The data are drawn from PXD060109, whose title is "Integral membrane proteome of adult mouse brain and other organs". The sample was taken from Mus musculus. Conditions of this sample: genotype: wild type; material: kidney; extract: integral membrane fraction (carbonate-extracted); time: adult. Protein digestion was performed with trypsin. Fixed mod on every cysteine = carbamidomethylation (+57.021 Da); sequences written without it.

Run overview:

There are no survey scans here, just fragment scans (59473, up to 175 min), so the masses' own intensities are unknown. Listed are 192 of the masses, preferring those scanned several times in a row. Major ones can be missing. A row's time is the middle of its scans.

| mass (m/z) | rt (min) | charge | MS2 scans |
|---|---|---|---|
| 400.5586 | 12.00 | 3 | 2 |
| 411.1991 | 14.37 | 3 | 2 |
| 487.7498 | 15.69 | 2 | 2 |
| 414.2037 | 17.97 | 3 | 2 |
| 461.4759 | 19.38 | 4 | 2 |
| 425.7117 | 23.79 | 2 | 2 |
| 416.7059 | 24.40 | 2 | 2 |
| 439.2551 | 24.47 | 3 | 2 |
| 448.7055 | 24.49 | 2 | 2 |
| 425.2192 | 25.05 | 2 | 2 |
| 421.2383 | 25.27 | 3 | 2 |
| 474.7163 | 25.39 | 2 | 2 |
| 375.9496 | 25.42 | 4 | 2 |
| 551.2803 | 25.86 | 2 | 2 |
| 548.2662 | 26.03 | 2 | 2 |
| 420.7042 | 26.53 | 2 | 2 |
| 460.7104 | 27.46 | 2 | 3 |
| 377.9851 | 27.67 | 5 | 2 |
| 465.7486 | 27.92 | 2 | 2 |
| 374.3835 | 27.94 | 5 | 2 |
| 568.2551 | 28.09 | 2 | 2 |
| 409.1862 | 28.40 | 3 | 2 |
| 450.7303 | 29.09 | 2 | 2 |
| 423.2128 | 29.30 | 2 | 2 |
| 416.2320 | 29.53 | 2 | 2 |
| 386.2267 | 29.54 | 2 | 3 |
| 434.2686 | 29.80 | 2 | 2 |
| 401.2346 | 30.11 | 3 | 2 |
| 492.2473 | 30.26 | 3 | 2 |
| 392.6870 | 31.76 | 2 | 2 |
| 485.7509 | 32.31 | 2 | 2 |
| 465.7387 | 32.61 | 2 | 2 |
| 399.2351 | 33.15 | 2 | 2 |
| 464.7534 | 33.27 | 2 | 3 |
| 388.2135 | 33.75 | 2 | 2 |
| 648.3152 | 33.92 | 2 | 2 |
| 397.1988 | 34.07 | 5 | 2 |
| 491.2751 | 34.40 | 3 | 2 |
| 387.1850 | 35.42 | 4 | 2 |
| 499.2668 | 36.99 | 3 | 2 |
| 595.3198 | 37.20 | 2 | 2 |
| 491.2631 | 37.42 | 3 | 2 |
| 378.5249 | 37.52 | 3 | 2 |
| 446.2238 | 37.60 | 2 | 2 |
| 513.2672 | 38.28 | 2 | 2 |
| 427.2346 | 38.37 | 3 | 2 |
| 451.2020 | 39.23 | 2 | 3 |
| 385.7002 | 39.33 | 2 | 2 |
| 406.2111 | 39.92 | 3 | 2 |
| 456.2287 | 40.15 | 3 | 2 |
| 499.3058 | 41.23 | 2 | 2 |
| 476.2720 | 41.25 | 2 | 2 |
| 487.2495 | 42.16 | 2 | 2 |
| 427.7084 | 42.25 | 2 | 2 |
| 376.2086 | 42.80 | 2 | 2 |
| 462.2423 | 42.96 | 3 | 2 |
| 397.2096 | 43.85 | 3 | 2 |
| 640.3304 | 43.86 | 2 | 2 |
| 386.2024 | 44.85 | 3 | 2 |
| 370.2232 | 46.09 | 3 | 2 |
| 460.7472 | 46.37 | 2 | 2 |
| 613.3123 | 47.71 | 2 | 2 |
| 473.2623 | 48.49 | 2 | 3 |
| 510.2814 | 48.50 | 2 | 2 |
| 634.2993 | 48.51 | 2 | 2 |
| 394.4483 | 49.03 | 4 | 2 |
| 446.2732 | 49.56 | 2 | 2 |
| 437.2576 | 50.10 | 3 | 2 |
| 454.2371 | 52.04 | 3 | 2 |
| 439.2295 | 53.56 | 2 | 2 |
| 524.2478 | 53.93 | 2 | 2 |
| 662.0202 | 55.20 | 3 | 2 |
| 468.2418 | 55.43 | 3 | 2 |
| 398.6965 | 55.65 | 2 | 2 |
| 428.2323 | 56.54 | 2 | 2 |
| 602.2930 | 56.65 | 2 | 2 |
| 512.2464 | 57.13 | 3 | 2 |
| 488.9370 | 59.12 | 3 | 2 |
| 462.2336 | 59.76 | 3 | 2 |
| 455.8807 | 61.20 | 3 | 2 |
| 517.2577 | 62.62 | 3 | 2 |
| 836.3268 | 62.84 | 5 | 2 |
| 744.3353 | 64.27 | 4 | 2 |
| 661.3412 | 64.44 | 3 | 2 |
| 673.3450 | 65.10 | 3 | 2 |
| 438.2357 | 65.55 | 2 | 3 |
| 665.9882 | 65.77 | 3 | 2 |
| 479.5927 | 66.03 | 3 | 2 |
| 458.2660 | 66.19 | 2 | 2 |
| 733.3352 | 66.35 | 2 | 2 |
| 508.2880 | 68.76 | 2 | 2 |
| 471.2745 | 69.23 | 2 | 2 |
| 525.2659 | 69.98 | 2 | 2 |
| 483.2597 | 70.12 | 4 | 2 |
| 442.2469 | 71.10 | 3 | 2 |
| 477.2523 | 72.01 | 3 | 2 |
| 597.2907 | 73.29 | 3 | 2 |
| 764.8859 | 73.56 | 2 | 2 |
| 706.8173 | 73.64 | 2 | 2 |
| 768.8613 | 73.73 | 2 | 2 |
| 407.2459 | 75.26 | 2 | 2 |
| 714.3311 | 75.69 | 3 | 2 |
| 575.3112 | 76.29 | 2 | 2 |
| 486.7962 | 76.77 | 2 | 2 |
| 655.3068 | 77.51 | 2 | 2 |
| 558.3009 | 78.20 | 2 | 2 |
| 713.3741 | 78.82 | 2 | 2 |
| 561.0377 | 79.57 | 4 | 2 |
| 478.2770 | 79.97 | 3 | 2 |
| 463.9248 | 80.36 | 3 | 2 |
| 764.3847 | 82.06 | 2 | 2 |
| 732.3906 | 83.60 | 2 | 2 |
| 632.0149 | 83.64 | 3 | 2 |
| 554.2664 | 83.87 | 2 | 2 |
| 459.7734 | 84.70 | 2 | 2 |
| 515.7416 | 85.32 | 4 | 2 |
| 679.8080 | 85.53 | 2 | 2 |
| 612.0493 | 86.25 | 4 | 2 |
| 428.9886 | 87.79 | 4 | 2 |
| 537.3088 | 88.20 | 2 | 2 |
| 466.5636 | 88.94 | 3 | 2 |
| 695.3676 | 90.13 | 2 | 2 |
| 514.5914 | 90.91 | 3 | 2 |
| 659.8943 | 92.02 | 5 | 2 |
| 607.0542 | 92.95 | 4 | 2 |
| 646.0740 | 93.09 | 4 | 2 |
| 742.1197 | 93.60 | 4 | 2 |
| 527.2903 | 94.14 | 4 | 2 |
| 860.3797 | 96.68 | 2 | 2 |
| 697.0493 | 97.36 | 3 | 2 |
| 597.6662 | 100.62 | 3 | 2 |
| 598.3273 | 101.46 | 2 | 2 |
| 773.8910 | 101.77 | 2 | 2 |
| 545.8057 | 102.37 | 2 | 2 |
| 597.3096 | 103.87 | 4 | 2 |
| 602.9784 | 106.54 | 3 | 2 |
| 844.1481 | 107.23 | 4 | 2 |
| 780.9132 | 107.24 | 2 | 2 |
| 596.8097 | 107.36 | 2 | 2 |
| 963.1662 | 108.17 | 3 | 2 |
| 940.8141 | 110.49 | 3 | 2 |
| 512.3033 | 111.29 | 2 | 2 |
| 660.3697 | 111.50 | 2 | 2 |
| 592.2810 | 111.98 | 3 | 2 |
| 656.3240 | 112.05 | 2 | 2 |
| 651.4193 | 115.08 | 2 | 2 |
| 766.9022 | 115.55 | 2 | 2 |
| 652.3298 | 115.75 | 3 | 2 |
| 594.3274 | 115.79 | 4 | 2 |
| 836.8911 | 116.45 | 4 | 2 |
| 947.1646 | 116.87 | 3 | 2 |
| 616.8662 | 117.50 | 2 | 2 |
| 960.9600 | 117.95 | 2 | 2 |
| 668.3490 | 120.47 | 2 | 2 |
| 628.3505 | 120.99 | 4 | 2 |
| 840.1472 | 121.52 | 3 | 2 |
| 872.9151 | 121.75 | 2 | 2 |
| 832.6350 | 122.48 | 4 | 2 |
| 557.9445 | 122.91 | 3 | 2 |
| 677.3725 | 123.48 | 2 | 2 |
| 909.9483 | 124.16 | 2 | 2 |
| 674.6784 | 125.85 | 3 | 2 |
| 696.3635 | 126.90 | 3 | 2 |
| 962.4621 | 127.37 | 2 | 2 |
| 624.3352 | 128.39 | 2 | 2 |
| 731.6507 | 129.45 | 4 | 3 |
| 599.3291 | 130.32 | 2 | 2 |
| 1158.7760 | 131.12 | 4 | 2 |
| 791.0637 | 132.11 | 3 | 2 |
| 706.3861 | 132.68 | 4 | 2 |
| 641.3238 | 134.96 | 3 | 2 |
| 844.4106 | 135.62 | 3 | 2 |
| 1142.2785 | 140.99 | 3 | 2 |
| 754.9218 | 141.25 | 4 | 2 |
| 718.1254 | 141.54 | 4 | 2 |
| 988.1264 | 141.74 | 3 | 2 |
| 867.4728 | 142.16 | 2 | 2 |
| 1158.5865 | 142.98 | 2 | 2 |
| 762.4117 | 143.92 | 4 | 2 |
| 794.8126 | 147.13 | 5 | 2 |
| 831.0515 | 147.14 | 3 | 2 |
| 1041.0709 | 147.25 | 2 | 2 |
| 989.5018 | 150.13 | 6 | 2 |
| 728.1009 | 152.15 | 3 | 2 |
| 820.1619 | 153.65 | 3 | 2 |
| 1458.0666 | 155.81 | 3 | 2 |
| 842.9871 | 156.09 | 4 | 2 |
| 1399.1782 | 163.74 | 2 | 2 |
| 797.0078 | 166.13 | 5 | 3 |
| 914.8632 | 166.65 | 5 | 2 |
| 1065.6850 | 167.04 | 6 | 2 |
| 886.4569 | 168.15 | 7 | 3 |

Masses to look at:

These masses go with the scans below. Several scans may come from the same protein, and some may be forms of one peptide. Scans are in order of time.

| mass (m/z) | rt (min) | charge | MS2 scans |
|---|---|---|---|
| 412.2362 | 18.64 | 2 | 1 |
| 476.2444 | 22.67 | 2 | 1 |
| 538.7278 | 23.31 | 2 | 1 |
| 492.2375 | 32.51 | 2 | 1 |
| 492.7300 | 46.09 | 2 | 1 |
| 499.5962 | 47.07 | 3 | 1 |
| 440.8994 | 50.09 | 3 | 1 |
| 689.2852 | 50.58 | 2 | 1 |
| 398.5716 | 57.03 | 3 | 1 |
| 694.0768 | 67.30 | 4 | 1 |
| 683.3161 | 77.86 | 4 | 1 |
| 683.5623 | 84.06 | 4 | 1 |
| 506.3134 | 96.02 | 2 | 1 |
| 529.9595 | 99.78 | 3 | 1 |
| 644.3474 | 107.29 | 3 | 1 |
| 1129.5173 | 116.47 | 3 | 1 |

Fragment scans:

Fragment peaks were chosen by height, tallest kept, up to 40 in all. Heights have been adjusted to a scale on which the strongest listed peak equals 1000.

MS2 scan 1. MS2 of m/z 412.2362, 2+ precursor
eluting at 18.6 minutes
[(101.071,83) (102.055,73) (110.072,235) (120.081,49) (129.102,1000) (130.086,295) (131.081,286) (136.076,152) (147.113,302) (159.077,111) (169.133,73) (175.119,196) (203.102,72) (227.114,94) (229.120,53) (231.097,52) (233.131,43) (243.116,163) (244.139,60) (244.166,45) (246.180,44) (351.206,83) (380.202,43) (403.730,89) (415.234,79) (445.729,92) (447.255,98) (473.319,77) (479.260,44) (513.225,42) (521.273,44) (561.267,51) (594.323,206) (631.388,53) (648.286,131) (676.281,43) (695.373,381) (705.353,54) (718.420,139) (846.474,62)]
Call: KTFSNVK
Confidence: 99%
From: Sugar phosphate exchanger 3 (Slc37a3, Q3TIT8)
Assigned peaks: 147.113 y1 +K; 246.180 y2 +V; 447.255 y4 +SN; 594.323 y5 +F; 695.373 y6 +T; 129.102 y1-H2O; 130.086 y1-NH3; 561.267 b5-NH3; 120.081 imm(F)

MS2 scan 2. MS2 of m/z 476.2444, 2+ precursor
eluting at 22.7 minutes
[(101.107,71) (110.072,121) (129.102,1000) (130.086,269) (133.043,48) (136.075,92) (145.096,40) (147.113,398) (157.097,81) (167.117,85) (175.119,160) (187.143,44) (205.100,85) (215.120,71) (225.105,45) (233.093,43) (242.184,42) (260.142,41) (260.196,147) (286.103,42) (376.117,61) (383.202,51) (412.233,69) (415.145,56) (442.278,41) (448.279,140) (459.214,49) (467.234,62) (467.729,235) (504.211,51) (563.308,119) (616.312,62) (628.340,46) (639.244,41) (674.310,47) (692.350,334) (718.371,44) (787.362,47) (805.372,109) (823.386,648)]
Call: KMEDSTLK
Confidence: 99%
From: Sulfotransferase 1 family member D1 (Sult1d1, Q3UZZ6)
Assigned peaks: 147.113 y1 +K; 260.196 y2 +L; 448.279 y4 +ST; 563.308 y5 +D; 692.350 y6 +E; 823.386 y7 +M; 260.142 b2 +KM; 504.211 b4 +ED; 805.372 b7 +STL; 129.102 y1-H2O; 130.086 y1-NH3; 242.184 y2-H2O; 787.362 b7-H2O; 101.107 a1; 467.234 precursor-H2O^2; 467.729 precursor-NH3^2; 376.117 int(MED)

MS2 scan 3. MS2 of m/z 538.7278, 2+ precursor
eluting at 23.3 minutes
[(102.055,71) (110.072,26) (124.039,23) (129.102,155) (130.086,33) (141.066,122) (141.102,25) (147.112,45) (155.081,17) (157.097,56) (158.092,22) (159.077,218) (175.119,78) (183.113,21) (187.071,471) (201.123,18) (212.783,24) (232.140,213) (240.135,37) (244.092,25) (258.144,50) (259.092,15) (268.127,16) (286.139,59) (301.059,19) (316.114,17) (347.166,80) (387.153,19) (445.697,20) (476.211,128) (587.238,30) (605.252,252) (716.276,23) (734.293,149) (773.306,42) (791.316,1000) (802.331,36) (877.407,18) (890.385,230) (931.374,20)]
Call: GEVGEEEDGR
Confidence: 99%
From: Cholecystokinin receptor type A (Cckar, O08786)
Assigned peaks: 175.119 y1 +R; 232.140 y2 +G; 347.166 y3 +D; 476.211 y4 +E; 605.252 y5 +E; 734.293 y6 +E; 791.316 y7 +G; 890.385 y8 +V; 445.697 y8^2; 187.071 b2 +GE; 286.139 b3 +V; 158.092 y1-NH3; 587.238 y5-H2O; 773.306 y7-H2O; 387.153 y7-H2O^2; 268.127 b3-H2O; 159.077 a2; 258.144 a3; 129.102 int(VG-CO); 157.097 int(VG); 259.092 int(EE); 316.114 int(GEE); 102.055 imm(E)

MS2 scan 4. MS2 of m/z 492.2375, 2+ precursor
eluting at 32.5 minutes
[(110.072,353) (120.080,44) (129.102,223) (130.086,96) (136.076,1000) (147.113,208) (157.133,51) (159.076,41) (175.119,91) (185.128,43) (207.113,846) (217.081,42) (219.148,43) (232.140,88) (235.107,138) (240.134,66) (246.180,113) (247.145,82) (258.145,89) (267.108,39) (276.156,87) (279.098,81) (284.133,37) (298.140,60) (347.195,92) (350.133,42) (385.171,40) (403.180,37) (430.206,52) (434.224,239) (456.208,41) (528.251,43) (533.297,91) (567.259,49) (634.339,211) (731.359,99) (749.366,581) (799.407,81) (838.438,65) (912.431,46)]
Call: AYDTVSAEK
Confidence: 99%
From: Cholecystokinin receptor type A (Cckar, O08786)
Assigned peaks: 147.113 y1 +K; 276.156 y2 +E; 347.195 y3 +A; 434.224 y4 +S; 533.297 y5 +V; 634.339 y6 +T; 749.366 y7 +D; 912.431 y8 +Y; 235.107 b2 +AY; 350.133 b3 +D; 129.102 y1-H2O; 130.086 y1-NH3; 258.145 y2-H2O; 731.359 y7-H2O; 207.113 a2; 159.076 int(SA); 217.081 int(DT); 279.098 int(YD); 403.180 int(DTVS); 136.076 imm(Y)

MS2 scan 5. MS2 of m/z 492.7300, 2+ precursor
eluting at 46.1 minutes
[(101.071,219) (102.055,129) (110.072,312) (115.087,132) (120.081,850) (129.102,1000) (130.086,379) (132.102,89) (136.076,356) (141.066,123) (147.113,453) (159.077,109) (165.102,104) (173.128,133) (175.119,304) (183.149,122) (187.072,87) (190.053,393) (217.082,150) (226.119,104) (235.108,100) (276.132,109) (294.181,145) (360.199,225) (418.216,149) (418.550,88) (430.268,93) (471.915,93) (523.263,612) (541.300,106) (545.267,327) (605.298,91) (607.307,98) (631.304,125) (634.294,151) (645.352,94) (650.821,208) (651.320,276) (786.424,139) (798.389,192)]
Call: ADFQYGQR
Confidence: 99%
From: Alpha/beta hydrolase domain-containing protein 17A (Abhd17a, Q99JW1)
Assigned peaks: 175.119 y1 +R; 360.199 y3 +GQ; 523.263 y4 +Y; 651.320 y5 +Q; 798.389 y6 +F; 187.072 b2 +AD; 634.294 y5-NH3; 159.077 a2; 101.071 imm(Q); 120.081 imm(F); 136.076 imm(Y)

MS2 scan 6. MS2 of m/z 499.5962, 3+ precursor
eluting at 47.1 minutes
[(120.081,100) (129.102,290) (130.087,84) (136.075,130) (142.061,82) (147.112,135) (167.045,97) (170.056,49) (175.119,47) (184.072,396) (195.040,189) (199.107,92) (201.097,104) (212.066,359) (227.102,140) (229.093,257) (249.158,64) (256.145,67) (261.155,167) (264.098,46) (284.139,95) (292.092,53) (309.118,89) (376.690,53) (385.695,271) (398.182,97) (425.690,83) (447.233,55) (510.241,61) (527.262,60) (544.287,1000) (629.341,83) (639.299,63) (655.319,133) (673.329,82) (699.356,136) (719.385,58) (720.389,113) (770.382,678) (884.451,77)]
Call: VFRPETKEEFSK
Confidence: 90%
From: 3 beta-hydroxysteroid dehydrogenase/Delta 5-->4-isomerase type 1 (Hsd3b1, P24815)
Assigned peaks: 147.112 y1 +K; 639.299 y5; 699.356 y11^2; 629.341 b5; 129.102 y1-H2O; 130.087 y1-NH3; 120.081 imm(F)
Further peaks fit a co-eluting peptide: NNPEPWNK/2 at m/z 499.74, with 229.093 b2; 261.155 y2; 447.233 y3; 544.287 y4; 673.329 y5; 770.382 y6

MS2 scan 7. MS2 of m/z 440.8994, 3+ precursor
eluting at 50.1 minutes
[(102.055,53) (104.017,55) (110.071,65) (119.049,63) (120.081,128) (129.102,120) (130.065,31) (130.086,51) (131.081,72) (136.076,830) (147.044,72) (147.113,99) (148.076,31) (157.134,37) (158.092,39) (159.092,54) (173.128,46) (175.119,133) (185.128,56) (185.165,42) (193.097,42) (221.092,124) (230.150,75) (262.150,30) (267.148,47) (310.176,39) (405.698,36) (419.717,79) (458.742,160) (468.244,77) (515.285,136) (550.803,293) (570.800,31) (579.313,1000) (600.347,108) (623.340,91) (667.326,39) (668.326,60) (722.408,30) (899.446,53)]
Call: YGAICRPLQSR
Confidence: 99%
From: Cholecystokinin receptor type A (Cckar, O08786)
Assigned peaks: 175.119 y1 +R; 262.150 y2 +S; 600.347 y5 +PLQ; 458.742 y7^2 +CR; 515.285 y8^2 +I; 550.803 y9^2 +A; 579.313 y10^2 +G; 221.092 b2 +YG; 158.092 y1-NH3; 899.446 y7-NH3; 570.800 y10-NH3^2; 193.097 a2; 157.134 int(AI-CO); 185.128 int(AI); 136.076 imm(Y)

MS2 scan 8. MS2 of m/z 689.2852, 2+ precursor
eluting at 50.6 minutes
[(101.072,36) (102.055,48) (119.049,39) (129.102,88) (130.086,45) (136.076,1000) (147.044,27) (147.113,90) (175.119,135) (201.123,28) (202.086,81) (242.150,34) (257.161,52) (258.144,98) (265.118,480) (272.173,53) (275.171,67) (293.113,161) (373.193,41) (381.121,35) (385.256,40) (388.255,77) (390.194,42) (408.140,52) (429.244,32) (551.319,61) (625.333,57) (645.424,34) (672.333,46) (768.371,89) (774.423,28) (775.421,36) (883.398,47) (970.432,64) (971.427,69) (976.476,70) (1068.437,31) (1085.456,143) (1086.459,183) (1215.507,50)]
Call: YEDSDGCYLQK
Confidence: 99%
From: Cholecystokinin receptor type A (Cckar, O08786)
Assigned peaks: 147.113 y1 +K; 275.171 y2 +Q; 388.255 y3 +L; 551.319 y4 +Y; 768.371 y6 +GC; 883.398 y7 +D; 970.432 y8 +S; 1085.456 y9 +D; 293.113 b2 +YE; 408.140 b3 +D; 129.102 y1-H2O; 130.086 y1-NH3; 257.161 y2-H2O; 258.144 y2-NH3; 1068.437 y9-NH3; 265.118 a2; 242.150 int(LQ); 381.121 int(GCY); 101.072 imm(Q); 102.055 imm(E); 136.076 imm(Y); 971.427 y8 M+1; 1086.459 y9 M+1

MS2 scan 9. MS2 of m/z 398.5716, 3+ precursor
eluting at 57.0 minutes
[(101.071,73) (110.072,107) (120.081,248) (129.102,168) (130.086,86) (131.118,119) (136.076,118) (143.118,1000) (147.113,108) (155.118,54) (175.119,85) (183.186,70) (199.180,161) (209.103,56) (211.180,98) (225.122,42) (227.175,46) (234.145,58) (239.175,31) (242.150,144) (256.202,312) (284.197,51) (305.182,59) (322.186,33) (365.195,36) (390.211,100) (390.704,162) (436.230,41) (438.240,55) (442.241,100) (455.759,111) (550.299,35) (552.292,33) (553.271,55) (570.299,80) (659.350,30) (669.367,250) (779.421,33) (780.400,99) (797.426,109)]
Call: no reliable match

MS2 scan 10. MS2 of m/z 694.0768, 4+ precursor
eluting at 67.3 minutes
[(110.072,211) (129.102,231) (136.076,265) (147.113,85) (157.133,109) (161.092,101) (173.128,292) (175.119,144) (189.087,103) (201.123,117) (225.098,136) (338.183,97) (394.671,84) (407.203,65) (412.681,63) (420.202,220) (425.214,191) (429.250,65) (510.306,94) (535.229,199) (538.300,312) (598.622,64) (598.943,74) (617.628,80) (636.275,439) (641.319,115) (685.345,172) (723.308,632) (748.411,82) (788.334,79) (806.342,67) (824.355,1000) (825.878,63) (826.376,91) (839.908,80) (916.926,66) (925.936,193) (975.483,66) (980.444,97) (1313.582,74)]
Call: SLSHLPLHSNKEDGYDGVTSTDNMR
Confidence: 99%
From: Transmembrane protein 106B (Tmem106b, Q80X71)
Assigned peaks: 175.119 y1 +R; 420.202 y3 +NM; 535.229 y4 +D; 636.275 y5 +T; 723.308 y6 +S; 824.355 y7 +T; 412.681 y7^2; 980.444 y9 +GV; 201.123 b2 +SL; 425.214 b4 +SH; 538.300 b5 +L; 839.908 b15^2; 598.622 b16^3 +D; 925.936 b17^2 +G; 617.628 b17^3; 806.342 y7-H2O; 407.203 b4-H2O; 916.926 b17-H2O^2; 173.128 a2; 510.306 a5; 161.092 int(TS-CO); 189.087 int(TS); 225.098 int(SH); 338.183 int(LSH); 110.072 imm(H); 136.076 imm(Y)

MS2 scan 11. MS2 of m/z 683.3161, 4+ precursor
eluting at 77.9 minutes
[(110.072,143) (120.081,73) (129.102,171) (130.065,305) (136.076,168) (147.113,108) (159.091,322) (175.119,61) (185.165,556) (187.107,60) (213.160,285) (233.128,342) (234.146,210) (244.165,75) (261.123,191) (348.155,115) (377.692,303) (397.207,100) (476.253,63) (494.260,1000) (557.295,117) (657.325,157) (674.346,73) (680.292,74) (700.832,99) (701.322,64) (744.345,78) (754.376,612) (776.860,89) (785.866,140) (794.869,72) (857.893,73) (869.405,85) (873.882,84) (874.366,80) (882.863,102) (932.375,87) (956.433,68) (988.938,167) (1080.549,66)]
Call: IVLNGHEEQNHESTWSDPYPYSK
Confidence: 99%
From: 3 beta-hydroxysteroid dehydrogenase/Delta 5-->4-isomerase type 1 (Hsd3b1, P24815)
Assigned peaks: 147.113 y1 +K; 234.146 y2 +S; 397.207 y3 +Y; 494.260 y4 +P; 657.325 y5 +Y; 754.376 y6 +P; 377.692 y6^2; 869.405 y7 +D; 956.433 y8 +S; 213.160 b2 +IV; 700.832 b12^2; 744.345 b13^2 +S; 794.869 b14^2 +T; 988.938 b17^2 +WSD; 129.102 y1-H2O; 476.253 y4-H2O; 785.866 b14-H2O^2; 185.165 a2; 233.128 int(PY-CO); 261.123 int(PY); 348.155 int(PYS); 110.072 imm(H); 136.076 imm(Y); 159.091 imm(W)

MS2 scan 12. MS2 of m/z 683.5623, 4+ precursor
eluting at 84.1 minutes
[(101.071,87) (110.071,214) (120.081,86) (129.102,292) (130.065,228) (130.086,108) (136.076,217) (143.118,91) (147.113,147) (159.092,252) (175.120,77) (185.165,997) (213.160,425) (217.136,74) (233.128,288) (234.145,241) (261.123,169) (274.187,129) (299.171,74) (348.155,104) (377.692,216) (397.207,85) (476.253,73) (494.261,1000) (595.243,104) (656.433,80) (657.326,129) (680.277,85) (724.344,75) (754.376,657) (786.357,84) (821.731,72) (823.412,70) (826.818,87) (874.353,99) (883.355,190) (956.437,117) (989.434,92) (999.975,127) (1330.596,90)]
Compared with scan 11, this peptide measures about 0.98 Da heavier. Recurring here: scan 11's y1, y2, y3, y4, y5, y6, y6^2 and y8. Moved by the same mass, divided by the ion's charge: that scan's b17^2 to 989.434.
Call: IVLN[Deamidated]GHEEQNHESTWSDPYPYSK
Confidence: 65%
Not ruled out: IVLNGHEEQN[Deamidated]HESTWSDPYPYSK 10%
The site of the modification is ambiguous.
From: 3 beta-hydroxysteroid dehydrogenase/Delta 5-->4-isomerase type 1 (Hsd3b1, P24815), if the peptide is right
Assigned peaks under the best match: 147.113 y1 +K; 234.145 y2 +S; 397.207 y3 +Y; 494.261 y4 +P; 657.326 y5 +Y; 754.376 y6 +P; 377.692 y6^2; 956.437 y8 +SD; 1330.596 y11 +STW; 213.160 b2 +IV; 989.434 b17^2; 129.102 y1-H2O; 130.086 y1-NH3; 476.253 y4-H2O; 786.357 b14-H2O^2; 185.165 a2; 233.128 int(PY-CO); 261.123 int(PY); 348.155 int(PYS); 101.071 imm(Q); 110.071 imm(H); 136.076 imm(Y); 159.092 imm(W)

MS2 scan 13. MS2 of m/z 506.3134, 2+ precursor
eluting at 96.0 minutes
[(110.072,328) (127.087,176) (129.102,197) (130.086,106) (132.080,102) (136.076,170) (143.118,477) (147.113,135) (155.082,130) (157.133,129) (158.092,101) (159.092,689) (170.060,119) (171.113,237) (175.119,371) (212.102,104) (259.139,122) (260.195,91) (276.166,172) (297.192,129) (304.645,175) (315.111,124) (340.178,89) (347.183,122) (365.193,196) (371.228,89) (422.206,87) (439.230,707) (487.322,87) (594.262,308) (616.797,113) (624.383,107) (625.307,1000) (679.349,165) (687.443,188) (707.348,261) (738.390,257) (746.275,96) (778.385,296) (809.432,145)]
Call: GPGIGLLGISK
Confidence: 90%
From: Acyl-coenzyme A thioesterase 1 (Acot1, O55137) (or a close relative)
Assigned peaks: 147.113 y1 +K; 687.443 y7; 155.082 b2 +GP; 212.102 b3 +G; 129.102 y1-H2O; 130.086 y1-NH3; 127.087 a2
Further peaks fit a co-eluting peptide: NLHGDGIALWYTR/3 at m/z 505.93, with 175.119 y1; 276.166 y2; 365.193 b3; 439.230 y3; 594.262 b6; 625.307 y4; 707.348 b7; 738.390 y5; 778.385 b8; 809.432 y6

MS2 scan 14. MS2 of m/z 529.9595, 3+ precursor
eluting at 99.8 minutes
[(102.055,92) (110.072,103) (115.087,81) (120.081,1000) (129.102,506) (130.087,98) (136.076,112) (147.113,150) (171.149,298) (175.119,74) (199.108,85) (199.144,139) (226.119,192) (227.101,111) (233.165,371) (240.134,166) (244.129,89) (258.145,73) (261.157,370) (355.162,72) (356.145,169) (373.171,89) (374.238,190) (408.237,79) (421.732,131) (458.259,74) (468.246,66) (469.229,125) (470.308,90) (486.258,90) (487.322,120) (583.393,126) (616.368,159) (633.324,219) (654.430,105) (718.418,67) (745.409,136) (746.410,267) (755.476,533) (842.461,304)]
Call: FLEKDIPEEILNK
Confidence: 99%
From: Sulfotransferase 1 family member D1 (Sult1d1, Q3UZZ6)
Assigned peaks: 147.113 y1 +K; 374.238 y3 +LN; 487.322 y4 +I; 616.368 y5 +E; 745.409 y6 +E; 842.461 y7 +P; 421.732 y7^2; 261.157 b2 +FL; 633.324 b5 +EKD; 746.410 b6 +I; 129.102 y1-H2O; 130.087 y1-NH3; 244.129 y2-NH3; 233.165 a2; 718.418 a6; 199.108 int(PE-CO); 227.101 int(PE); 240.134 int(EK-H2O); 258.145 int(EK); 355.162 int(EKD-H2O); 356.145 int(PEE); 373.171 int(EKD); 469.229 int(IPEE); 486.258 int(LEKD); 102.055 imm(E); 120.081 imm(F)

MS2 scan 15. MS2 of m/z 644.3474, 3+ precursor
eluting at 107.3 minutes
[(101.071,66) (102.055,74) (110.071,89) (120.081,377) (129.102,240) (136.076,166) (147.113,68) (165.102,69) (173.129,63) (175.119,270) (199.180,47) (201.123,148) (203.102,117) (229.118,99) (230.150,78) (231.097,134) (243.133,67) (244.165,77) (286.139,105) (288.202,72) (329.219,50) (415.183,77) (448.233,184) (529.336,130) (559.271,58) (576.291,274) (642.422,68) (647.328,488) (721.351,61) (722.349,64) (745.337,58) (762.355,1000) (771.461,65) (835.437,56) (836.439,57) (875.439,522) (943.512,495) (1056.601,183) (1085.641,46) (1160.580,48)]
Call: TKVTVLEGDILDAQCLR
Confidence: 99%
From: 3 beta-hydroxysteroid dehydrogenase/Delta 5-->4-isomerase type 1 (Hsd3b1, P24815)
Assigned peaks: 175.119 y1 +R; 288.202 y2 +L; 448.233 y3 +C; 576.291 y4 +Q; 647.328 y5 +A; 762.355 y6 +D; 875.439 y7 +L; 1160.580 y10 +GDI; 230.150 b2 +TK; 329.219 b3 +V; 529.336 b5 +TV; 642.422 b6 +L; 771.461 b7 +E; 943.512 b9 +GD; 1056.601 b10 +I; 559.271 y4-NH3; 745.337 y6-NH3; 173.129 int(VT-CO); 201.123 int(VT); 229.118 int(DI); 243.133 int(LE); 286.139 int(GDI); 415.183 int(LEGD); 101.071 imm(Q); 102.055 imm(E)

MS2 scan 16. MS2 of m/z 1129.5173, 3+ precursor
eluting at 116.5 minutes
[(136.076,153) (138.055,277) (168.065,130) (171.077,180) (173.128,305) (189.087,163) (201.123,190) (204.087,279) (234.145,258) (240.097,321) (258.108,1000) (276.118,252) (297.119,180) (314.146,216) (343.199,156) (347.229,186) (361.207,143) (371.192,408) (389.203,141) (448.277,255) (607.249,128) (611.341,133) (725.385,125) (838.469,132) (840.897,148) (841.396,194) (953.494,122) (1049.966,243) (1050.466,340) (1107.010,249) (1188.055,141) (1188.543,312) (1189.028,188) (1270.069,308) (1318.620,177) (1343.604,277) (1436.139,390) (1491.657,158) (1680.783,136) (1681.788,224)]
Call: STSIQGQFYYISDDTPHQSYDDLNYTLSK
Confidence: 99%
From: 3 beta-hydroxysteroid dehydrogenase/Delta 5-->4-isomerase type 1 (Hsd3b1, P24815)
Assigned peaks: 234.145 y2 +SK; 347.229 y3 +L; 448.277 y4 +T; 611.341 y5 +Y; 725.385 y6 +N; 838.469 y7 +L; 953.494 y8 +D; 1318.620 y11 +SYD; 1680.783 y14 +PHQ; 840.897 y14^2; 1049.966 y18^2; 189.087 b2 +ST; 276.118 b3 +S; 389.203 b4 +I; 171.077 b2-H2O; 258.108 b3-H2O; 371.192 b4-H2O; 361.207 a4; 173.128 int(SI-CO); 201.123 int(SI); 314.146 int(QGQ); 136.076 imm(Y); 841.396 y14^2 M+1; 1050.466 y18^2 M+1; 1681.788 y14 M+1

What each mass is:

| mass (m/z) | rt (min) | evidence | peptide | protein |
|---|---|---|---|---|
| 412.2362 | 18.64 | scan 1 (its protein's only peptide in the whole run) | KTFSNVK | Slc37a3 (rests on one peptide) |
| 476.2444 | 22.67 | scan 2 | KMEDSTLK | Sult1d1 |
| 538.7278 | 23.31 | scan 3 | GEVGEEEDGR | Cckar |
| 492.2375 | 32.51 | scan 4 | AYDTVSAEK | Cckar |
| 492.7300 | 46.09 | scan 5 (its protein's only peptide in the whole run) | ADFQYGQR | Abhd17a (rests on one peptide) |
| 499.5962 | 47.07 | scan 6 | VFRPETKEEFSK | Hsd3b1 |
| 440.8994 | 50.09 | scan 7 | YGAICRPLQSR | Cckar |
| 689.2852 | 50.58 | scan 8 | YEDSDGCYLQK | Cckar |
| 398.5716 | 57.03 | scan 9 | unknown | - |
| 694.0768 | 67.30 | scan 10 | SLSHLPLHSNKEDGYDGVTSTDNMR | Tmem106b |
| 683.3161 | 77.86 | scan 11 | IVLNGHEEQNHESTWSDPYPYSK | Hsd3b1 |
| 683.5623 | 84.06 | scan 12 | IVLN[Deamidated]GHEEQNHESTWSDPYPYSK (uncertain) | Hsd3b1, if the peptide is right |
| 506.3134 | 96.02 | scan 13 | GPGIGLLGISK | Acot1 (or a close relative) |
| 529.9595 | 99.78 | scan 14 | FLEKDIPEEILNK | Sult1d1 |
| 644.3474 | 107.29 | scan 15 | TKVTVLEGDILDAQCLR | Hsd3b1 |
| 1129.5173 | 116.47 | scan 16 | STSIQGQFYYISDDTPHQSYDDLNYTLSK | Hsd3b1 |

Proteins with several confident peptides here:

- Scans 2 and 14: 2 peptides of Sulfotransferase 1 family member D1 (Sult1d1, Q3UZZ6). These scans cover residues 210-222 and 283-290 of its 295 residues.
- Scans 3, 4, 7 and 8: 4 peptides of Cholecystokinin receptor type A (Cckar, O08786). These scans cover residues 140-150, 270-280, 345-353 and 406-415 of its 436 residues.
- Scans 6, 11, 15 and 16: 4 peptides of 3 beta-hydroxysteroid dehydrogenase/Delta 5-->4-isomerase type 1 (Hsd3b1, P24815). These scans cover residues 38-49, 54-70, 137-159 and 246-274 of its 373 residues. Scan 12 may belong here too.